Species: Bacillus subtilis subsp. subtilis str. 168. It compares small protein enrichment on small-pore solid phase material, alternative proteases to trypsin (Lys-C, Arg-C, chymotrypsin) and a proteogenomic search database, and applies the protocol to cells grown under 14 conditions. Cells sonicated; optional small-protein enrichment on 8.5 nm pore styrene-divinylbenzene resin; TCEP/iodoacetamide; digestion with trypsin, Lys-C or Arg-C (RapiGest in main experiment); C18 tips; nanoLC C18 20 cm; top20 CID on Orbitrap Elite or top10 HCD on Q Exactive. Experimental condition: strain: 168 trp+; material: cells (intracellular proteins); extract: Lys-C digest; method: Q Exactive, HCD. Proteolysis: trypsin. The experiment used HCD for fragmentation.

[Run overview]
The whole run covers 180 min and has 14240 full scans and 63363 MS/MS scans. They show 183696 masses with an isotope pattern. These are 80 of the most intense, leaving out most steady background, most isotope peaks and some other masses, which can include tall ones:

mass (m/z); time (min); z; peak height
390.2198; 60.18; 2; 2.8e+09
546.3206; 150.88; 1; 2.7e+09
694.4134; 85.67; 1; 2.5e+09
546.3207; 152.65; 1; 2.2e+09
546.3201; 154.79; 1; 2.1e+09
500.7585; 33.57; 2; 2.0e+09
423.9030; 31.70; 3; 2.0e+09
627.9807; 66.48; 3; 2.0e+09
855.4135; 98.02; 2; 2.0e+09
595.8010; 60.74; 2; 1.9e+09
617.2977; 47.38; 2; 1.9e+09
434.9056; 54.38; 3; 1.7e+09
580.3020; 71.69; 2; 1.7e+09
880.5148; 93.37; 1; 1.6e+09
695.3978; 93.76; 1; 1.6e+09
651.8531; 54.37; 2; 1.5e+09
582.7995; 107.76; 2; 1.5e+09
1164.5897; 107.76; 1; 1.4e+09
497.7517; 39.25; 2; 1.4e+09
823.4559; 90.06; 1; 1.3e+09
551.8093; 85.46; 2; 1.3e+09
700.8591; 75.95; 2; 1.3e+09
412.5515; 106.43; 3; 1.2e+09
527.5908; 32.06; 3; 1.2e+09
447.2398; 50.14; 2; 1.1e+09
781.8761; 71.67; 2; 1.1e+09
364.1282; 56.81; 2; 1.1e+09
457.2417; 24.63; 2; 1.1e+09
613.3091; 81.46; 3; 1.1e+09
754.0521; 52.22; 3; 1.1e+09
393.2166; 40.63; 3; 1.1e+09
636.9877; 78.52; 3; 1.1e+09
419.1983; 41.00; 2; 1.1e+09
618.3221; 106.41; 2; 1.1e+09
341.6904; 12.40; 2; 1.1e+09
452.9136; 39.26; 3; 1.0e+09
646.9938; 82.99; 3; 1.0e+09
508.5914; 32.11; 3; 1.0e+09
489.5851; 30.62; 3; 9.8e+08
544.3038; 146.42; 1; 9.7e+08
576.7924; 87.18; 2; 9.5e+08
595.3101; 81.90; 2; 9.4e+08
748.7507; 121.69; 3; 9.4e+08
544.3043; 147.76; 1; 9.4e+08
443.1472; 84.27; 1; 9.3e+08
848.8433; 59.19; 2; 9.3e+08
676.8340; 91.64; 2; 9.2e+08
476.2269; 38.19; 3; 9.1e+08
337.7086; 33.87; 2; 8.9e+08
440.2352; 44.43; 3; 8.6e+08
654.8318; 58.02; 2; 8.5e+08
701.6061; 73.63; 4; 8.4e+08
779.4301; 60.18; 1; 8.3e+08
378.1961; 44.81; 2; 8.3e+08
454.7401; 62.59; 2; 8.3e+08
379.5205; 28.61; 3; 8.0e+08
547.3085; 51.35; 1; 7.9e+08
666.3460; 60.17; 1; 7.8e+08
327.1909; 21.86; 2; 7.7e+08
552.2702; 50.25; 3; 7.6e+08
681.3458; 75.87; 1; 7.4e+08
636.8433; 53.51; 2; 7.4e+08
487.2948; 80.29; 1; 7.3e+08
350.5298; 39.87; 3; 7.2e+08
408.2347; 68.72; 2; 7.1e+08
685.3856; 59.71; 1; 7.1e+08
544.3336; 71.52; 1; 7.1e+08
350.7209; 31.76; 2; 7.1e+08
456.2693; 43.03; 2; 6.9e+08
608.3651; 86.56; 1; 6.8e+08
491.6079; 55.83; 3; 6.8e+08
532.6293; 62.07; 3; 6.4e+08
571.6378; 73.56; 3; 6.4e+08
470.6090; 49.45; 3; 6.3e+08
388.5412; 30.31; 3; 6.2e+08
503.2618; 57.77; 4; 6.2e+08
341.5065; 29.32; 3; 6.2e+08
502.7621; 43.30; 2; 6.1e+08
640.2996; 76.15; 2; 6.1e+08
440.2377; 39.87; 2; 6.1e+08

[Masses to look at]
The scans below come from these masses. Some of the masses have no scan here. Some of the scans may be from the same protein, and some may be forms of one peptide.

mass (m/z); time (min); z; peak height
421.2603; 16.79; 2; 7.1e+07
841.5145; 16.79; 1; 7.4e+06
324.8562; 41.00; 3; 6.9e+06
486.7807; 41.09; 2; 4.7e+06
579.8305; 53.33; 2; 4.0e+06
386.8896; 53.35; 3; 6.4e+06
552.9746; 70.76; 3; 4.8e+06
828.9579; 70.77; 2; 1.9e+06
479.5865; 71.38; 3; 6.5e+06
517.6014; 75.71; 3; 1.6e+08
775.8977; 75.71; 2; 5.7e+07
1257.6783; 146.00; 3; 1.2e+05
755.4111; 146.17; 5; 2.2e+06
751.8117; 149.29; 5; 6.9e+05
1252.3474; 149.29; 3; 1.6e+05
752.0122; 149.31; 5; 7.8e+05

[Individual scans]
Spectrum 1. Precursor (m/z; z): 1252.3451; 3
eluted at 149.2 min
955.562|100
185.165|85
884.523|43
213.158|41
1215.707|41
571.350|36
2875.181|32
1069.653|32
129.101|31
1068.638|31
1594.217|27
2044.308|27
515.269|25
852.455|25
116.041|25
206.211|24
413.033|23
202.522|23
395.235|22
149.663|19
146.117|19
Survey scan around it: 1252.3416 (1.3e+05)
Peptide call: IVINMGVGDAVQNAKAIDSAVEELTFIAGQKPVVTR picked at isotope +1, possible
Peak annotations:
m/z 185.165: a2
m/z 213.158: b2
m/z 571.350: y5
m/z 884.523: y8
m/z 955.562: y9
m/z 1068.638: y10
m/z 1215.707: y11

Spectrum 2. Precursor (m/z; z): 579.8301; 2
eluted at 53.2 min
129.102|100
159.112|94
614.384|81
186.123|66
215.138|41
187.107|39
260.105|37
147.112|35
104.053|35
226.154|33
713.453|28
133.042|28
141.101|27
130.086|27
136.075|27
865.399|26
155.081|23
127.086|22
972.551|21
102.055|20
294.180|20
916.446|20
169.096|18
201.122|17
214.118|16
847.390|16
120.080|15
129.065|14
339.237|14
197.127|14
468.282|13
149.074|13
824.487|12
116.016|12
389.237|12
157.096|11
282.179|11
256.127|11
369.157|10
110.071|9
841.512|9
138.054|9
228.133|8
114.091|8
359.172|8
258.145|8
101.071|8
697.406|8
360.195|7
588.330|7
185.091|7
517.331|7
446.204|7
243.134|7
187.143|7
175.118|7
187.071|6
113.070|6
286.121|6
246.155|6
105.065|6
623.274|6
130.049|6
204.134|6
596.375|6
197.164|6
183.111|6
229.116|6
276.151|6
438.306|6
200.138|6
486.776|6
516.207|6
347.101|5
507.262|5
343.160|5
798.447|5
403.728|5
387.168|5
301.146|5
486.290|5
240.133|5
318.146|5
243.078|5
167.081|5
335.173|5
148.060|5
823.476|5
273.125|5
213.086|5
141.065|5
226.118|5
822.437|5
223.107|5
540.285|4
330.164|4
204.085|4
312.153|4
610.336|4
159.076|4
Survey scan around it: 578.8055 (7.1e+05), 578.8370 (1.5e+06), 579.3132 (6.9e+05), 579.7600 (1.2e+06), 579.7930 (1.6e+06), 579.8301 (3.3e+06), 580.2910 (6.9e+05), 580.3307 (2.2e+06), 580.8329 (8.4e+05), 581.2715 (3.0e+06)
Peptide call: SVMQVPKIEK, confident
Peak annotations:
m/z 101.071: immonium Q
m/z 102.055: immonium E
m/z 104.053: immonium M
m/z 129.102: y1-H2O
m/z 130.086: y1-NH3
m/z 147.112: y1
m/z 159.112: a2
m/z 169.096: b2-H2O
m/z 187.107: b2
m/z 258.145: y2-H2O
m/z 276.151: y2
m/z 318.146: b3
m/z 339.237: internal-PKI
m/z 359.172: internal-VMQ
m/z 389.237: y3
m/z 438.306: internal-VPKI
m/z 446.204: b4
m/z 468.282: internal-PKIE
m/z 486.776: y8++
m/z 517.331: y4
m/z 596.375: y5-H2O
m/z 614.384: y5
m/z 713.453: y6
m/z 824.487: y7-NH3
m/z 841.512: y7
m/z 972.551: y8

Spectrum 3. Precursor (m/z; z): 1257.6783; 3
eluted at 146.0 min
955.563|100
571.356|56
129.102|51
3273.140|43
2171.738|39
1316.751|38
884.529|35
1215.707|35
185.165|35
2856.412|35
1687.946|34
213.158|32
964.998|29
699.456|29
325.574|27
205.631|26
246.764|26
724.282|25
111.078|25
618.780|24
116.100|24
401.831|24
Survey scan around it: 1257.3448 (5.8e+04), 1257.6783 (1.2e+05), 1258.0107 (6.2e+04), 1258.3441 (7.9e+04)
Peptide call: IVINM[Oxidation]GVGDAVQNAKAIDSAVEELTFIAGQKPVVTR picked at isotope +1, possible
Peak annotations:
m/z 185.165: a2
m/z 213.158: b2
m/z 571.356: y5
m/z 699.456: y6
m/z 884.529: y8
m/z 955.563: y9
m/z 1215.707: y11
m/z 1316.751: y12
m/z 1687.946: y15

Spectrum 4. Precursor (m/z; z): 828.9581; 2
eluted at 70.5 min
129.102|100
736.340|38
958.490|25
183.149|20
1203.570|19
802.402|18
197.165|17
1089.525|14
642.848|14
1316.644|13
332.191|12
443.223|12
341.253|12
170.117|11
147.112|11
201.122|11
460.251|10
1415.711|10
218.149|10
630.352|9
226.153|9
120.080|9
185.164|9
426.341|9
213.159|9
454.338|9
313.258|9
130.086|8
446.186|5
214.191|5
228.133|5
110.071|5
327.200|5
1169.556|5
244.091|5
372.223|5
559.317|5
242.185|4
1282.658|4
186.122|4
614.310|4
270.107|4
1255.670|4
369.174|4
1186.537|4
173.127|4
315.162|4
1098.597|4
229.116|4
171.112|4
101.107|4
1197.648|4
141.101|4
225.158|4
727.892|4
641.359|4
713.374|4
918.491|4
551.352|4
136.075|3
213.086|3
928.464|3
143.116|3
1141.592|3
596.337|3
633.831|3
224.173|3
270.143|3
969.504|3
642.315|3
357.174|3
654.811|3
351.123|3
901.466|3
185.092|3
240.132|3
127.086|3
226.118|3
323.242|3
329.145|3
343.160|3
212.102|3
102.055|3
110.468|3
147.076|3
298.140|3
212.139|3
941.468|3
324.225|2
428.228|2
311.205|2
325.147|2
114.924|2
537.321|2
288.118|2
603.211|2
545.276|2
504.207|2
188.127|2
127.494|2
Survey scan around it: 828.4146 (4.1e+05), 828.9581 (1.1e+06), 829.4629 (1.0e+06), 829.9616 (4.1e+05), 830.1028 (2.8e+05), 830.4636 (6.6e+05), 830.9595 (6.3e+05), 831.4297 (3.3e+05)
Peptide call: KIVINMGVGDAVQNAK, confident
Peak annotations:
m/z 101.107: a1
m/z 129.102: y1-H2O
m/z 130.086: y1-NH3
m/z 147.112: y1
m/z 201.122: y2-NH3
m/z 214.191: a2
m/z 218.149: y2
m/z 224.173: b2-H2O
m/z 225.158: b2-NH3
m/z 242.185: b2
m/z 244.091: internal-GDA
m/z 313.258: a3
m/z 315.162: y3-NH3
m/z 323.242: b3-H2O
m/z 324.225: b3-NH3
m/z 327.200: internal-VIN
m/z 329.145: internal-GVGD
m/z 332.191: y3
m/z 341.253: b3
m/z 343.160: internal-VGDA
m/z 426.341: a4
m/z 443.223: y4-NH3
m/z 454.338: b4
m/z 460.251: y4
m/z 545.276: y11++
m/z 551.352: b5-NH3
m/z 559.317: y5
m/z 630.352: y6
m/z 802.402: y8
m/z 901.466: y9
m/z 941.468: y10-NH3
m/z 958.490: y10
m/z 1089.525: y11
m/z 1098.597: b11
m/z 1186.537: y12-NH3
m/z 1197.648: b12
m/z 1203.570: y12
m/z 1316.644: y13
m/z 1415.711: y14

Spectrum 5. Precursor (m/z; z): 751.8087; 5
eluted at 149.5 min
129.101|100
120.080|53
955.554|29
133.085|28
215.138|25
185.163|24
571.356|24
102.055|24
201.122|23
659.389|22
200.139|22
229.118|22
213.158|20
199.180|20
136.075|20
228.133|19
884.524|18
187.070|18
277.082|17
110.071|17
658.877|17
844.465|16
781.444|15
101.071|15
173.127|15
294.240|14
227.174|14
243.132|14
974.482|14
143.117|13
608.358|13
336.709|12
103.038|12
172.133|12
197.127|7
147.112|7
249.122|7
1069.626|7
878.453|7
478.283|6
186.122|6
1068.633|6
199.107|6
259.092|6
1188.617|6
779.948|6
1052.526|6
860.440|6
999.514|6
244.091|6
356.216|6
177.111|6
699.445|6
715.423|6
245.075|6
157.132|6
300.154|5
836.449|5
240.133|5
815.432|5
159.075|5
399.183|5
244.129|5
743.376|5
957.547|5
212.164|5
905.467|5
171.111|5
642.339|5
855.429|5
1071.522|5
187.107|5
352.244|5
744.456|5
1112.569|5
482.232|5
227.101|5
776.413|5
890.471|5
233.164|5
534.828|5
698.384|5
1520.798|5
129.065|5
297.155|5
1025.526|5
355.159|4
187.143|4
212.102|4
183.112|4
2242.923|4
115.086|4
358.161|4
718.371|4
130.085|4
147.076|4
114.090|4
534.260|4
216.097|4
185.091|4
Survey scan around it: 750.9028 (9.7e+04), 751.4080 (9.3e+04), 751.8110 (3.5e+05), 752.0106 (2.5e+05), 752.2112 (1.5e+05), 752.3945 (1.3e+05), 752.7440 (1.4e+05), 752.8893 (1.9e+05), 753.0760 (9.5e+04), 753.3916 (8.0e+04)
Peptide call: IVINMGVGDAVQNAKAIDSAVEELTFIAGQKPVVTR picked at isotope +1, likely; or IVIN[Deamidated]MGVGDAVQNAKAIDSAVEELTFIAGQKPVVTR, unlikely; or IVINMGVGDAVQN[Deamidated]AKAIDSAVEELTFIAGQKPVVTR, unlikely
Peak annotations (best match):
m/z 101.071: immonium Q
m/z 102.055: immonium E
m/z 120.080: immonium F
m/z 185.163: a2
m/z 213.158: b2
m/z 244.091: internal-GDA
m/z 300.154: internal-AID
m/z 358.161: internal-VEE
m/z 478.283: y9++
m/z 534.828: y10++
m/z 571.356: y5
m/z 608.358: y11++
m/z 658.877: y12++
m/z 699.445: y6
m/z 715.423: y13++
m/z 779.948: y14++
m/z 844.465: y15++
m/z 884.524: y8
m/z 905.467: b18++
m/z 955.554: y9
m/z 1025.526: b21-NH3++
m/z 1052.526: b11-NH3
m/z 1068.633: y10

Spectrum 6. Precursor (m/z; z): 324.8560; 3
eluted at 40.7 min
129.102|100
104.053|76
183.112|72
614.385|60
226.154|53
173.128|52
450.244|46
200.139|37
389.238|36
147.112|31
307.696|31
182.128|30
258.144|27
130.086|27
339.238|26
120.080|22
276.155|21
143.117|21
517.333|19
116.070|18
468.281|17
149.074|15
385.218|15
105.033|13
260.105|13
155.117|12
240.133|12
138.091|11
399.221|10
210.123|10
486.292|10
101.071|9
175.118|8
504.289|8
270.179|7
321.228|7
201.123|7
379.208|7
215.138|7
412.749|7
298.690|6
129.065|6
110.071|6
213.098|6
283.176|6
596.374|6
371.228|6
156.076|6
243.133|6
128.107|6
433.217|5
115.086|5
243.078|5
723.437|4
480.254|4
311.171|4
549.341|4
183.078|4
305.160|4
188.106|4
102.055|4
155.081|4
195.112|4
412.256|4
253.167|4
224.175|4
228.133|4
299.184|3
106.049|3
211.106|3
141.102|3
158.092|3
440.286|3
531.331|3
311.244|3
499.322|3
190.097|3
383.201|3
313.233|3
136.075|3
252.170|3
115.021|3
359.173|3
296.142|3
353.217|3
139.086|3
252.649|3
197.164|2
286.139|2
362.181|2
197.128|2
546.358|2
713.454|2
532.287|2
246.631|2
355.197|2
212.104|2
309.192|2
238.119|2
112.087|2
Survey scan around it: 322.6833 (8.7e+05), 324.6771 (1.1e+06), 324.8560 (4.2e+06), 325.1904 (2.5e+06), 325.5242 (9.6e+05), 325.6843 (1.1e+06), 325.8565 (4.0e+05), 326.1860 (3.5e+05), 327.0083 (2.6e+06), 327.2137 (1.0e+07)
Compared with scan 2, this peptide measures about 186.10 Da lighter. The peaks in common include scan 2's y1, y2, y3, y4, y5 and y6. Shifted by that mass: that scan's b4 to 260.105 (b2 here).
Peptide call: MQVPKIEK, confident
Peak annotations:
m/z 101.071: immonium Q
m/z 102.055: immonium E
m/z 104.053: immonium M
m/z 129.102: y1-H2O
m/z 130.086: y1-NH3
m/z 147.112: y1
m/z 243.078: b2-NH3
m/z 258.144: y2-H2O
m/z 260.105: b2
m/z 276.155: y2
m/z 298.690: y5-H2O++
m/z 299.184: y5-NH3++
m/z 307.696: y5++
m/z 339.238: internal-PKI
m/z 359.173: b3
m/z 371.228: y3-H2O
m/z 389.238: y3
m/z 412.256: y7-H2O++
m/z 412.749: y7-NH3++
m/z 468.281: internal-PKIE
m/z 499.322: y4-H2O
m/z 517.333: y4
m/z 596.374: y5-H2O
m/z 614.385: y5
m/z 713.454: y6

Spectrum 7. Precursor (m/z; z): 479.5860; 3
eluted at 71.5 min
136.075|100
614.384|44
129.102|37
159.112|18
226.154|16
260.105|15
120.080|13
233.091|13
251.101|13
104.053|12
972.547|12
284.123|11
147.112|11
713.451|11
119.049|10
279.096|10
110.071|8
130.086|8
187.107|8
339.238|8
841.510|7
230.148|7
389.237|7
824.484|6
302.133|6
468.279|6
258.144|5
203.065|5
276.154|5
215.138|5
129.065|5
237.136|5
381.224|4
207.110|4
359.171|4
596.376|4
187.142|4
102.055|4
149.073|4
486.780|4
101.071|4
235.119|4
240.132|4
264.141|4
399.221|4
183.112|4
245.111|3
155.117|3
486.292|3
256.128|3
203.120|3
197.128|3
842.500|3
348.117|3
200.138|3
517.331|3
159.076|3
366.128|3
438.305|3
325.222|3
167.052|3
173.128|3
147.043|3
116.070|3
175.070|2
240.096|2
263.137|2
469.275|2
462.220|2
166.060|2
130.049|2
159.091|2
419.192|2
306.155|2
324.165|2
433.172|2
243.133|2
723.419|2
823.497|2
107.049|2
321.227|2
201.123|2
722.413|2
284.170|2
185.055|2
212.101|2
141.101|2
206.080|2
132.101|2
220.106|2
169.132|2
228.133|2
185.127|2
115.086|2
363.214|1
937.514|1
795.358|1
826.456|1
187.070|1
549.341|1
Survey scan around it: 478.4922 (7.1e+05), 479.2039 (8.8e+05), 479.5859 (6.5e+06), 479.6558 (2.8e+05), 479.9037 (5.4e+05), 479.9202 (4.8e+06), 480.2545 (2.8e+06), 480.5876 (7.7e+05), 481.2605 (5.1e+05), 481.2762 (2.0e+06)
Compared with scan 2, this peptide measures about 278.09 Da heavier. Shared peaks include scan 2's y2, y3, y4, y5, y6, y7, y8 and y8++.
Peptide call: YDSVMQVPKIEK, confident
Peak annotations:
m/z 101.071: immonium Q
m/z 102.055: immonium E
m/z 104.053: immonium M
m/z 129.102: y1-H2O
m/z 130.086: y1-NH3
m/z 136.075: immonium Y
m/z 147.112: y1
m/z 159.112: internal-SV-CO
m/z 169.132: internal-VP-CO
m/z 175.070: internal-DS-CO
m/z 185.055: internal-DS-H2O
m/z 187.107: internal-SV
m/z 197.128: internal-VP
m/z 200.138: internal-QV-CO
m/z 203.065: internal-DS
m/z 215.138: internal-IE-CO
m/z 226.154: internal-PK
m/z 228.133: internal-QV
m/z 243.133: internal-IE
m/z 251.101: a2
m/z 258.144: y2-H2O
m/z 260.105: internal-MQ
m/z 276.154: y2
m/z 279.096: b2
m/z 284.123: internal-DSV-H2O
m/z 302.133: internal-DSV
m/z 325.222: internal-VPK
m/z 339.238: internal-PKI
m/z 348.117: b3-H2O
m/z 359.171: internal-VMQ
m/z 366.128: b3
m/z 389.237: y3
m/z 433.172: internal-DSVM
m/z 438.305: internal-VPKI
m/z 468.279: internal-PKIE
m/z 486.780: y8++
m/z 517.331: y4
m/z 596.376: y5-H2O
m/z 614.384: y5
m/z 713.451: y6
m/z 823.497: y7-H2O
m/z 824.484: y7-NH3
m/z 841.510: y7
m/z 972.547: y8

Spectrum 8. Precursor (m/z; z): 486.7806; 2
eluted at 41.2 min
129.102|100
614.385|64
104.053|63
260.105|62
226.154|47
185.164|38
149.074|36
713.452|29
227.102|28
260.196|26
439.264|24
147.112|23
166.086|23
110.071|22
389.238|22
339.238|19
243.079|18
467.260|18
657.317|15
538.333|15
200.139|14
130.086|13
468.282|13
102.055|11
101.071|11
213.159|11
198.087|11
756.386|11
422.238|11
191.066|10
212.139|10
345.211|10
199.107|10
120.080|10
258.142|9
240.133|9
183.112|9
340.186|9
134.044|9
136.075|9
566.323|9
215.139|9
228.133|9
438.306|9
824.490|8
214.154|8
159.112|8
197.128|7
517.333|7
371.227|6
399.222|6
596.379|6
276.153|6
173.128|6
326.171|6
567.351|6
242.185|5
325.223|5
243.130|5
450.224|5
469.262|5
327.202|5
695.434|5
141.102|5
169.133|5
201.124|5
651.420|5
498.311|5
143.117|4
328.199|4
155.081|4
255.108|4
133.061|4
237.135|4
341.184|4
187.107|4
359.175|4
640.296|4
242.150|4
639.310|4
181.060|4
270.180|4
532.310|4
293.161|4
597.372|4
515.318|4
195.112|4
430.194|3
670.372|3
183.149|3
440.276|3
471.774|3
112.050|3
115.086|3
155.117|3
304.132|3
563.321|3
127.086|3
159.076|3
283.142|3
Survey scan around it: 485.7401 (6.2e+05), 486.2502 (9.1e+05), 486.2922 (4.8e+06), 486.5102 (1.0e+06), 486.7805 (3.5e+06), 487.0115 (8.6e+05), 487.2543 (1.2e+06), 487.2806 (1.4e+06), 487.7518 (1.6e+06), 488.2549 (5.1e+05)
The same neutral mass as scan 6, in a different charge state. Shared peaks include scan 6's b2, b3, y1, y2, y3, y4, y5 and y6.
Peptide call: MQVPKIEK, confident
Peak annotations:
m/z 101.071: immonium Q
m/z 102.055: immonium E
m/z 104.053: immonium M
m/z 129.102: y1-H2O
m/z 130.086: y1-NH3
m/z 147.112: y1
m/z 243.079: b2-NH3
m/z 258.142: y2-H2O
m/z 260.105: b2
m/z 276.153: y2
m/z 325.223: internal-VPK
m/z 339.238: internal-PKI
m/z 359.175: b3
m/z 371.227: y3-H2O
m/z 389.238: y3
m/z 438.306: internal-VPKI
m/z 468.282: internal-PKIE
m/z 517.333: y4
m/z 596.379: y5-H2O
m/z 614.385: y5
m/z 713.452: y6
m/z 824.490: y7-NH3

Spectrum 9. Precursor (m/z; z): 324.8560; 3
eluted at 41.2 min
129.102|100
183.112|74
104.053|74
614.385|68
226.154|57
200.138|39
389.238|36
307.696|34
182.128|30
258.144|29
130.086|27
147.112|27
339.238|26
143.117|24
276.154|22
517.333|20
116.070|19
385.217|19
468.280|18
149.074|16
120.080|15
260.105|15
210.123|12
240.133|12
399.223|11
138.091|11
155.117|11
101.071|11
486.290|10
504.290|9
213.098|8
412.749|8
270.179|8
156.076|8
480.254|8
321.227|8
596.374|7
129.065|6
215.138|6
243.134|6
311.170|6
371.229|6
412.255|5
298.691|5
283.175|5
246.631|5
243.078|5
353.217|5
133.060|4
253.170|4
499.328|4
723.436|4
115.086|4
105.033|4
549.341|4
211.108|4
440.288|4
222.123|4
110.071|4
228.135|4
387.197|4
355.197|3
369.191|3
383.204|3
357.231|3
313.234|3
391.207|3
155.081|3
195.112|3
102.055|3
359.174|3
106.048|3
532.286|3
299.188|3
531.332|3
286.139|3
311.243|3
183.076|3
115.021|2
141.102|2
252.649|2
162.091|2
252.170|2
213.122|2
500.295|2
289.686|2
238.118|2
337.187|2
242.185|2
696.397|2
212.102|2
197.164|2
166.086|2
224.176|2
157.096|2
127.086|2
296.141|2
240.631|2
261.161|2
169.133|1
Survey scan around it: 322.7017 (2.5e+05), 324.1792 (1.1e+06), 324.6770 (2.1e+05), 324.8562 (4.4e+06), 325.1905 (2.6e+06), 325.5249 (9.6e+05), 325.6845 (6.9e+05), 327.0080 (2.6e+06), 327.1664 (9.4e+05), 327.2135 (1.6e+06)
Same precursor as scan 6. Recurring here: that scan's b2, b3, y1, y2, y3, y4, y5 and y5++.
Peptide call: MQVPKIEK, confident
Peak annotations:
m/z 101.071: immonium Q
m/z 102.055: immonium E
m/z 104.053: immonium M
m/z 129.102: y1-H2O
m/z 130.086: y1-NH3
m/z 147.112: y1
m/z 243.078: b2-NH3
m/z 258.144: y2-H2O
m/z 260.105: b2
m/z 276.154: y2
m/z 298.691: y5-H2O++
m/z 307.696: y5++
m/z 339.238: internal-PKI
m/z 357.231: y6++
m/z 359.174: b3
m/z 371.229: y3-H2O
m/z 389.238: y3
m/z 412.255: y7-H2O++
m/z 412.749: y7-NH3++
m/z 468.280: internal-PKIE
m/z 517.333: y4
m/z 596.374: y5-H2O
m/z 614.385: y5

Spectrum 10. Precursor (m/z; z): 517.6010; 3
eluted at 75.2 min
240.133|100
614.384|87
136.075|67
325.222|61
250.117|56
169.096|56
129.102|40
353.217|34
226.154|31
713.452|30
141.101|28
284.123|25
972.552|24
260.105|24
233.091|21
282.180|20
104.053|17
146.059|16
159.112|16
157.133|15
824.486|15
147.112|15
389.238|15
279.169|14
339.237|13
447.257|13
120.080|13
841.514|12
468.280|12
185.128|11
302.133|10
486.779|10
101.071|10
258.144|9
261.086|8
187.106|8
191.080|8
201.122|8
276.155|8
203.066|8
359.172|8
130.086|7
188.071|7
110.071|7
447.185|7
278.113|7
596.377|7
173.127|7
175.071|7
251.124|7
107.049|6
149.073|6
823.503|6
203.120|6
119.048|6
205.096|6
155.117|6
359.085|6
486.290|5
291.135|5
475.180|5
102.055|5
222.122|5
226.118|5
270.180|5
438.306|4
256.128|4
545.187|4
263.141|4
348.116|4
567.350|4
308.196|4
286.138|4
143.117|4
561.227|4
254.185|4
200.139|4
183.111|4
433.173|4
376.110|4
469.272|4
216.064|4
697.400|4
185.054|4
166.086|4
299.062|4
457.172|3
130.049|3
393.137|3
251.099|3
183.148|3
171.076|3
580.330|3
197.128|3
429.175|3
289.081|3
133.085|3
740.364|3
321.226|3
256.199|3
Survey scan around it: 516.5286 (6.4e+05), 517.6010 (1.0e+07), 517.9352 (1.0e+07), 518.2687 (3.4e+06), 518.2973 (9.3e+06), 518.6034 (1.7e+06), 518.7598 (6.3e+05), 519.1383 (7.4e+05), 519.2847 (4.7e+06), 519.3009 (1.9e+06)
Relative to scan 7, this peptide measures about 114.04 Da heavier. The peaks in common include scan 7's y1, y2, y3, y5, y6, y7, y8 and y8++. Moved by the same mass: scan 7's b2 to 393.137 (b3 here).
Peptide call: NYDSVMQVPKIEK, confident
Peak annotations:
m/z 101.071: immonium Q
m/z 102.055: immonium E
m/z 104.053: immonium M
m/z 129.102: y1-H2O
m/z 130.086: y1-NH3
m/z 136.075: immonium Y
m/z 147.112: y1
m/z 250.117: a2
m/z 258.144: y2-H2O
m/z 260.105: b2-H2O
m/z 261.086: b2-NH3
m/z 276.155: y2
m/z 278.113: b2
m/z 284.123: internal-DSV-H2O
m/z 302.133: internal-DSV
m/z 325.222: internal-VPK
m/z 339.237: internal-PKI
m/z 359.172: internal-VMQ
m/z 376.110: b3-NH3
m/z 389.238: y3
m/z 393.137: b3
m/z 433.173: internal-DSVM
m/z 438.306: internal-VPKI
m/z 468.280: internal-PKIE
m/z 486.779: y8++
m/z 561.227: b5-H2O
m/z 596.377: y5-H2O
m/z 614.384: y5
m/z 713.452: y6
m/z 823.503: y7-H2O
m/z 824.486: y7-NH3
m/z 841.514: y7
m/z 972.552: y8

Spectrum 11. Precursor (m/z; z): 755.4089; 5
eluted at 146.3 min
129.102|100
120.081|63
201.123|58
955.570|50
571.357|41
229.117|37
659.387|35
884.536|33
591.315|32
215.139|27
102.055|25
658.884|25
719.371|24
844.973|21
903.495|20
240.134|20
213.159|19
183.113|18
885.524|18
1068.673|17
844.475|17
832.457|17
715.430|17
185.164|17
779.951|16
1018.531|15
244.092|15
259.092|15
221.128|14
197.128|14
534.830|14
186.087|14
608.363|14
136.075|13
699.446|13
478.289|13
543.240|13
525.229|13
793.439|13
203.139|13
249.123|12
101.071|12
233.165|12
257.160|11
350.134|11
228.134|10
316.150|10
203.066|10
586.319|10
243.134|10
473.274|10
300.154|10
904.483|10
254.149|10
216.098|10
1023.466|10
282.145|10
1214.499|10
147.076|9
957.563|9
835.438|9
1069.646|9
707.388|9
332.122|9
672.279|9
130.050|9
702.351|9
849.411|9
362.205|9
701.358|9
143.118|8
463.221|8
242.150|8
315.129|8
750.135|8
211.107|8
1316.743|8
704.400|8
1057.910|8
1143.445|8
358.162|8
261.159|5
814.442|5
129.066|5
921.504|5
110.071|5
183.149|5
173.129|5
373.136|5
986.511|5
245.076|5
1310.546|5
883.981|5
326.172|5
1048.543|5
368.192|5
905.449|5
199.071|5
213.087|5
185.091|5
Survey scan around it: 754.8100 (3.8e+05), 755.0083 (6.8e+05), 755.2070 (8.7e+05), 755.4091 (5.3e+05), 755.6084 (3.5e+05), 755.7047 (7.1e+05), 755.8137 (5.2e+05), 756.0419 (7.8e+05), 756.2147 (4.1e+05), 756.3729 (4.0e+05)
Peptide call: IVINM[Oxidation]GVGDAVQNAKAIDSAVEELTFIAGQKPVVTR picked at isotope +3, possible; or IVINM[Oxidation]GVGDAVQN[Deamidated]AKAIDSAVEELTFIAGQKPVVTR picked at isotope +2, unlikely; or IVIN[Deamidated]M[Oxidation]GVGDAVQNAKAIDSAVEELTFIAGQKPVVTR picked at isotope +2, unlikely; or IVINM[Oxidation]GVGDAVQ[Deamidated]NAKAIDSAVEELTFIAGQKPVVTR picked at isotope +2, unlikely
Peak annotations (best match):
m/z 101.071: immonium Q
m/z 102.055: immonium E
m/z 120.081: immonium F
m/z 185.164: a2
m/z 213.159: b2
m/z 242.150: internal-IAG
m/z 244.092: internal-GDA
m/z 300.154: internal-AID
m/z 316.150: internal-IDS
m/z 358.162: internal-VEE
m/z 362.205: internal-LTF
m/z 478.289: y9++
m/z 534.830: y10++
m/z 571.357: y5
m/z 608.363: y11++
m/z 658.884: y12++
m/z 659.387: y12++ M+1
m/z 699.446: y6
m/z 715.430: y13++
m/z 779.951: y14++
m/z 844.475: y15++
m/z 844.973: y15++ M+1
m/z 884.536: y8
m/z 904.483: b18-H2O++
m/z 955.570: y9
m/z 986.511: b10

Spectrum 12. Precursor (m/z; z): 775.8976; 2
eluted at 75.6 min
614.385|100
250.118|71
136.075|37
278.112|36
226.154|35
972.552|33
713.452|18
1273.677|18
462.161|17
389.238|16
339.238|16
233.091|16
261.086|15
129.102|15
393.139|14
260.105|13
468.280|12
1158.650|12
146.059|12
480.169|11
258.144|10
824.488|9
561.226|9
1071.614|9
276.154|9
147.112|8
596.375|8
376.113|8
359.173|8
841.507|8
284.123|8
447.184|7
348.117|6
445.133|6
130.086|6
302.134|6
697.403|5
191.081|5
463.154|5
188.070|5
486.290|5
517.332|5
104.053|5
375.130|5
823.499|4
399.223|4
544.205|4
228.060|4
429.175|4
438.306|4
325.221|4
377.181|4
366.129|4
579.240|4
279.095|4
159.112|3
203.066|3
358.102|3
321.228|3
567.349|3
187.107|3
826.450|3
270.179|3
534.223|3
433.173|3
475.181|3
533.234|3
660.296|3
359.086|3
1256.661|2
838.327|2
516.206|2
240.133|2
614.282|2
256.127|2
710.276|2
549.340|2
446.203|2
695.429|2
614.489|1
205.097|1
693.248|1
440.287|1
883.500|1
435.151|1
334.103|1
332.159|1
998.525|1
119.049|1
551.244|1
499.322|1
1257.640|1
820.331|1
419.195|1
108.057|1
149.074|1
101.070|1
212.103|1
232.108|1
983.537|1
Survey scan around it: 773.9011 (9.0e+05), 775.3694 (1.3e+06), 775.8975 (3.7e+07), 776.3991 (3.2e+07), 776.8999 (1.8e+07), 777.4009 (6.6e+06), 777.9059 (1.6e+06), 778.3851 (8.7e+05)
Same neutral mass as scan 10, at another charge and at about the same time. The peaks in common include that scan's b3, y1, y2, y3, y5, y6, y7 and y8.
Peptide call: NYDSVMQVPKIEK, confident
Peak annotations:
m/z 101.070: immonium Q
m/z 104.053: immonium M
m/z 129.102: y1-H2O
m/z 130.086: y1-NH3
m/z 136.075: immonium Y
m/z 147.112: y1
m/z 159.112: internal-SV-CO
m/z 187.107: internal-SV
m/z 203.066: internal-DS
m/z 226.154: internal-PK
m/z 250.118: a2
m/z 258.144: y2-H2O
m/z 260.105: b2-H2O
m/z 261.086: b2-NH3
m/z 276.154: y2
m/z 278.112: b2
m/z 279.095: internal-YD
m/z 284.123: internal-DSV-H2O
m/z 302.134: internal-DSV
m/z 325.221: internal-VPK
m/z 339.238: internal-PKI
m/z 348.117: internal-YDS-H2O
m/z 359.173: internal-VMQ
m/z 366.129: internal-YDS
m/z 375.130: b3-H2O
m/z 376.113: b3-NH3
m/z 389.238: y3
m/z 393.139: b3
m/z 433.173: internal-DSVM
m/z 438.306: internal-VPKI
m/z 446.203: internal-SVMQ
m/z 462.161: b4-H2O
m/z 468.280: internal-PKIE
m/z 480.169: b4
m/z 499.322: y4-H2O
m/z 517.332: y4
m/z 551.244: a5
m/z 561.226: b5-H2O
m/z 579.240: b5
m/z 596.375: y5-H2O
m/z 614.385: y5
m/z 693.248: b6-NH3
m/z 710.276: b6
m/z 713.452: y6
m/z 820.331: b7-H2O
m/z 823.499: y7-H2O
m/z 824.488: y7-NH3
m/z 841.507: y7
m/z 972.552: y8
m/z 1071.614: y9
m/z 1158.650: y10
m/z 1273.677: y11

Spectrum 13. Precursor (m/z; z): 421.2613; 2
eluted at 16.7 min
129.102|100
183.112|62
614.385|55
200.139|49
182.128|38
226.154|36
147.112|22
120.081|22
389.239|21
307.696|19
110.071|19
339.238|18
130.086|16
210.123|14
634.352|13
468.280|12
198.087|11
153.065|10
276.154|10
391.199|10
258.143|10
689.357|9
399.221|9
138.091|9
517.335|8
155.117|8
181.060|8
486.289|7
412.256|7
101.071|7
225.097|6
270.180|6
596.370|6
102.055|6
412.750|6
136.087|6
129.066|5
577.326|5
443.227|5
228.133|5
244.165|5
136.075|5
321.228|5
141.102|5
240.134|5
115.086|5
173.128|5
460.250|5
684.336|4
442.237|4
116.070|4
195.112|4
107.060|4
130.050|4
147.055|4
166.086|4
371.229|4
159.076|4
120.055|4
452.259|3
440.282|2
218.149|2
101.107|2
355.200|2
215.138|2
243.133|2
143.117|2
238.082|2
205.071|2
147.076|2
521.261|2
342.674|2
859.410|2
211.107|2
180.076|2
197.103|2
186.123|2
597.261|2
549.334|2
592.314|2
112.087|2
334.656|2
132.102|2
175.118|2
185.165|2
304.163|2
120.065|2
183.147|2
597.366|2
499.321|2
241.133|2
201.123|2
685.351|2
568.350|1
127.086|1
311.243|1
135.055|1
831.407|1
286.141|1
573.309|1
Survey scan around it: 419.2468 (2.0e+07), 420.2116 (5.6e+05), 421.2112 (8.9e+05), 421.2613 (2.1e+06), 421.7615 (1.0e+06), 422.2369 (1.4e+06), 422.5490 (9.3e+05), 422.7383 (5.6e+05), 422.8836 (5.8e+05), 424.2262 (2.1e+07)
Against scan 6, this peptide measures about 131.04 Da lighter. Shared peaks include that scan's y1, y2, y3, y4, y5 and y5++. Moved by the same mass: that scan's b3 to 228.133 (b2 here).
Peptide call: QVPKIEK, confident
Peak annotations:
m/z 101.071: a1
m/z 101.107: immonium K
m/z 102.055: immonium E
m/z 129.102: y1-H2O
m/z 130.086: y1-NH3
m/z 147.112: y1
m/z 200.139: a2
m/z 210.123: b2-H2O
m/z 211.107: b2-NH3
m/z 228.133: b2
m/z 258.143: y2-H2O
m/z 276.154: y2
m/z 307.696: y5++
m/z 339.238: internal-PKI
m/z 371.229: y3-H2O
m/z 389.239: y3
m/z 412.256: precursor-H2O++
m/z 412.750: precursor-NH3++
m/z 468.280: internal-PKIE
m/z 499.321: y4-H2O
m/z 517.335: y4
m/z 549.334: b5-NH3
m/z 596.370: y5-H2O
m/z 614.385: y5

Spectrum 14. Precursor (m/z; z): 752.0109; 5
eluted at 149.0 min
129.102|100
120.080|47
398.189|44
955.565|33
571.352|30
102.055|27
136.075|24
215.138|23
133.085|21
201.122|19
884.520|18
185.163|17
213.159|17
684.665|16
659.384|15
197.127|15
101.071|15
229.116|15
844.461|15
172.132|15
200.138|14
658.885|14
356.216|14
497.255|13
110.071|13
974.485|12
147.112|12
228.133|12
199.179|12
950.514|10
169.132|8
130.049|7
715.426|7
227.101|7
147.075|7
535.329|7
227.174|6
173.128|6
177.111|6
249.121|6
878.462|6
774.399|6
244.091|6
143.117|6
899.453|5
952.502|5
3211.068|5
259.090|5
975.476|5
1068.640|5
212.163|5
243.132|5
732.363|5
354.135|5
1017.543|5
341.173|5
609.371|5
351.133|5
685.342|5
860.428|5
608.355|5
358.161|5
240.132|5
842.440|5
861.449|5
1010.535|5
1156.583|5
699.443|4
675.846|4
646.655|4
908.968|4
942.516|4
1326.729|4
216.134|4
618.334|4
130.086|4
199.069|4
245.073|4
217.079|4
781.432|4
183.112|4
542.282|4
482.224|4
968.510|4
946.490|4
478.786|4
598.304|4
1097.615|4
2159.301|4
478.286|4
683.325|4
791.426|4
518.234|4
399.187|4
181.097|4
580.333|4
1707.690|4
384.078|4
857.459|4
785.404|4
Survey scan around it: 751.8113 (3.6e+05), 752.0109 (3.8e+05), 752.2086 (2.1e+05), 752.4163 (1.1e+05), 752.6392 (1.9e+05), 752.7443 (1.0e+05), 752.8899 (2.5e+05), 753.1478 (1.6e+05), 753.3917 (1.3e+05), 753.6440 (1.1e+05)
Peptide call: IVINMGVGDAVQNAKAIDSAVEELTFIAGQKPVVTR picked at isotope +2, probable
Peak annotations:
m/z 101.071: immonium Q
m/z 102.055: immonium E
m/z 120.080: immonium F
m/z 185.163: a2
m/z 213.159: b2
m/z 244.091: internal-GDA
m/z 358.161: internal-VEE
m/z 478.286: y9++
m/z 478.786: y9++ M+1
m/z 571.352: y5
m/z 608.355: y11++
m/z 658.885: y12++
m/z 659.384: y12++ M+1
m/z 699.443: y6
m/z 715.426: y13++
m/z 791.426: b16++
m/z 844.461: y15++
m/z 884.520: y8
m/z 899.453: b9
m/z 952.502: b10-H2O
m/z 955.565: y9
m/z 1068.640: y10

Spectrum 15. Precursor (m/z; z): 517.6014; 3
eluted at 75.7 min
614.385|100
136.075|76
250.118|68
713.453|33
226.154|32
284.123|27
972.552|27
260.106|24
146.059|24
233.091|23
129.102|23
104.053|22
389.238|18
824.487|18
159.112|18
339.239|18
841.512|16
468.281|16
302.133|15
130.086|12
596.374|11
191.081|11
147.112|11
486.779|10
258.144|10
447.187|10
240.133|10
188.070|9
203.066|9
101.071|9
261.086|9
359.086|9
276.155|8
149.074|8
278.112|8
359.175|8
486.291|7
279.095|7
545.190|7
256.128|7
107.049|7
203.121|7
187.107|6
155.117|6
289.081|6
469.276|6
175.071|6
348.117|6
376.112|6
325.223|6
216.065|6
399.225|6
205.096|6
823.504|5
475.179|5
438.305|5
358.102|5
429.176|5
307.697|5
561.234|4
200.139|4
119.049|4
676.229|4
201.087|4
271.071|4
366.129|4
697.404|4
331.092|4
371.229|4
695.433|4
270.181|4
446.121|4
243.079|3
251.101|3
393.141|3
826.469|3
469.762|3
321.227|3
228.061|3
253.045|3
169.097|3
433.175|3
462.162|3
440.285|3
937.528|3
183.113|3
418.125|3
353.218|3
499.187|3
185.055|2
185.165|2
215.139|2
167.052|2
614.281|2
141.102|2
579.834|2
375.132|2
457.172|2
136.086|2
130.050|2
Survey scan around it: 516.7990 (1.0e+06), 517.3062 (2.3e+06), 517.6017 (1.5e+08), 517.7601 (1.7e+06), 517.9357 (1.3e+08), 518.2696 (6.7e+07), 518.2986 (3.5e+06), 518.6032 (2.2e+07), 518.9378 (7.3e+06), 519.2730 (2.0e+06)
Same precursor as scan 10. The peaks in common include that scan's y1, y2, y3, y5, y6, y7, y8 and y8++.
Peptide call: NYDSVMQVPKIEK, confident
Peak annotations:
m/z 101.071: immonium Q
m/z 104.053: immonium M
m/z 129.102: y1-H2O
m/z 130.086: y1-NH3
m/z 136.075: immonium Y
m/z 147.112: y1
m/z 159.112: internal-SV-CO
m/z 169.097: internal-SV-H2O
m/z 175.071: internal-DS-CO
m/z 185.055: internal-DS-H2O
m/z 187.107: internal-SV
m/z 203.066: internal-DS
m/z 226.154: internal-PK
m/z 250.118: a2
m/z 251.101: internal-YD-CO
m/z 258.144: y2-H2O
m/z 260.106: b2-H2O
m/z 261.086: b2-NH3
m/z 276.155: y2
m/z 278.112: b2
m/z 279.095: internal-YD
m/z 284.123: internal-DSV-H2O
m/z 302.133: internal-DSV
m/z 307.697: y5++
m/z 325.223: internal-VPK
m/z 339.239: internal-PKI
m/z 348.117: internal-YDS-H2O
m/z 359.175: internal-VMQ
m/z 366.129: internal-YDS
m/z 371.229: y3-H2O
m/z 375.132: b3-H2O
m/z 376.112: b3-NH3
m/z 389.238: y3
m/z 393.141: b3
m/z 433.175: internal-DSVM
m/z 438.305: internal-VPKI
m/z 462.162: b4-H2O
m/z 468.281: internal-PKIE
m/z 486.779: y8++
m/z 561.234: b5-H2O
m/z 579.834: y10++
m/z 596.374: y5-H2O
m/z 614.385: y5
m/z 713.453: y6
m/z 823.504: y7-H2O
m/z 824.487: y7-NH3
m/z 841.512: y7
m/z 972.552: y8

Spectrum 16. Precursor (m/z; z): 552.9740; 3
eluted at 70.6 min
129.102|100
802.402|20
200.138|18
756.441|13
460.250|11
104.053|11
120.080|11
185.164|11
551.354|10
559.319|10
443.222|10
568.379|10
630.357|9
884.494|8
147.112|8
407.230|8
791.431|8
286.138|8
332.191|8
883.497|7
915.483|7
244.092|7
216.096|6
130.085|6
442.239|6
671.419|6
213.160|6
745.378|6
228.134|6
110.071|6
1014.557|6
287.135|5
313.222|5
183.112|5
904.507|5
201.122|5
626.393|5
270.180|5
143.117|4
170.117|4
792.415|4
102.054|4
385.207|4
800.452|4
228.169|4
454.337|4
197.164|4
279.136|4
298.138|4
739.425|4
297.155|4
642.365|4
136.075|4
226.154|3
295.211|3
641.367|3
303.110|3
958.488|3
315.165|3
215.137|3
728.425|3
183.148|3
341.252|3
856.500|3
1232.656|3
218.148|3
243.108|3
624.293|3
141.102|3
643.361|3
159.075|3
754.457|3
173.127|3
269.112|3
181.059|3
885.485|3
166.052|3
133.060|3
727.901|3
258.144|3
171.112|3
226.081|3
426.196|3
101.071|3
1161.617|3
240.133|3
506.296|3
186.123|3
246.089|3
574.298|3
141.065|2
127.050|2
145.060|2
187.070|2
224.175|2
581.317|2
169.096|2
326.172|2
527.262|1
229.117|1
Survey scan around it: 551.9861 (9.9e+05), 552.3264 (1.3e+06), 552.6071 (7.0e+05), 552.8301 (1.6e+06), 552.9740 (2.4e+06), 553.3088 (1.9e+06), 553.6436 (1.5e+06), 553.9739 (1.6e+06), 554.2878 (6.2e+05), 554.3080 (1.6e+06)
Same neutral mass as scan 4, at another charge and at about the same time. Recurring here: that scan's y1, y2, y3, y4, y5, y6, y8 and y10.
Peptide call: KIVINMGVGDAVQNAK, confident
Peak annotations:
m/z 101.071: immonium Q
m/z 104.053: immonium M
m/z 129.102: y1-H2O
m/z 130.085: y1-NH3
m/z 147.112: y1
m/z 200.138: y2-H2O
m/z 201.122: y2-NH3
m/z 218.148: y2
m/z 224.175: b2-H2O
m/z 244.092: internal-GDA
m/z 286.138: internal-DAV
m/z 303.110: internal-NMG
m/z 315.165: y3-NH3
m/z 332.191: y3
m/z 341.252: b3
m/z 442.239: y9-H2O++
m/z 443.222: y4-NH3
m/z 454.337: b4
m/z 460.250: y4
m/z 551.354: b5-NH3
m/z 559.319: y5
m/z 568.379: b5
m/z 630.357: y6
m/z 745.378: y7
m/z 756.441: b7
m/z 802.402: y8
m/z 958.488: y10

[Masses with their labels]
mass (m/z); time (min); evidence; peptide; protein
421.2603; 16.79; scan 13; QVPKIEK; rplE
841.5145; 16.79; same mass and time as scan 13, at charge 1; QVPKIEK; rplE
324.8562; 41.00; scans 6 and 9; MQVPKIEK; rplE
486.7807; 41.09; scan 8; MQVPKIEK; rplE
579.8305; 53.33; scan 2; SVMQVPKIEK; rplE
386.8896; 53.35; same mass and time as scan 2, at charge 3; SVMQVPKIEK; rplE
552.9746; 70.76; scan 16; KIVINMGVGDAVQNAK; rplE
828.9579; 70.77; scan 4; KIVINMGVGDAVQNAK; rplE
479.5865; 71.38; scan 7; YDSVMQVPKIEK; rplE
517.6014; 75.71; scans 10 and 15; NYDSVMQVPKIEK; rplE
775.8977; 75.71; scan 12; NYDSVMQVPKIEK; rplE
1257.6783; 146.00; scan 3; IVINM[Oxidation]GVGDAVQNAKAIDSAVEELTFIAGQKPVVTR picked at isotope +1 (uncertain); rplE, if the peptide is right
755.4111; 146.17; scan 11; IVINM[Oxidation]GVGDAVQNAKAIDSAVEELTFIAGQKPVVTR picked at isotope +3 (uncertain); rplE
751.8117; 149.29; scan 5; IVINMGVGDAVQNAKAIDSAVEELTFIAGQKPVVTR picked at isotope +1 (uncertain); rplE
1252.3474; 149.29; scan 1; IVINMGVGDAVQNAKAIDSAVEELTFIAGQKPVVTR picked at isotope +1 (uncertain); rplE, if the peptide is right
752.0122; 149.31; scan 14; IVINMGVGDAVQNAKAIDSAVEELTFIAGQKPVVTR picked at isotope +2; rplE

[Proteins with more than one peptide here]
- Scans 2, 4, 5, 6, 7, 8, 9, 10, 11, 12, 13, 14, 15 and 16: 7 peptides of Large ribosomal subunit protein uL5 (rplE, P12877). These scans cover residues 21-69 of its 179 residues. Scans 1 and 3 may belong here too.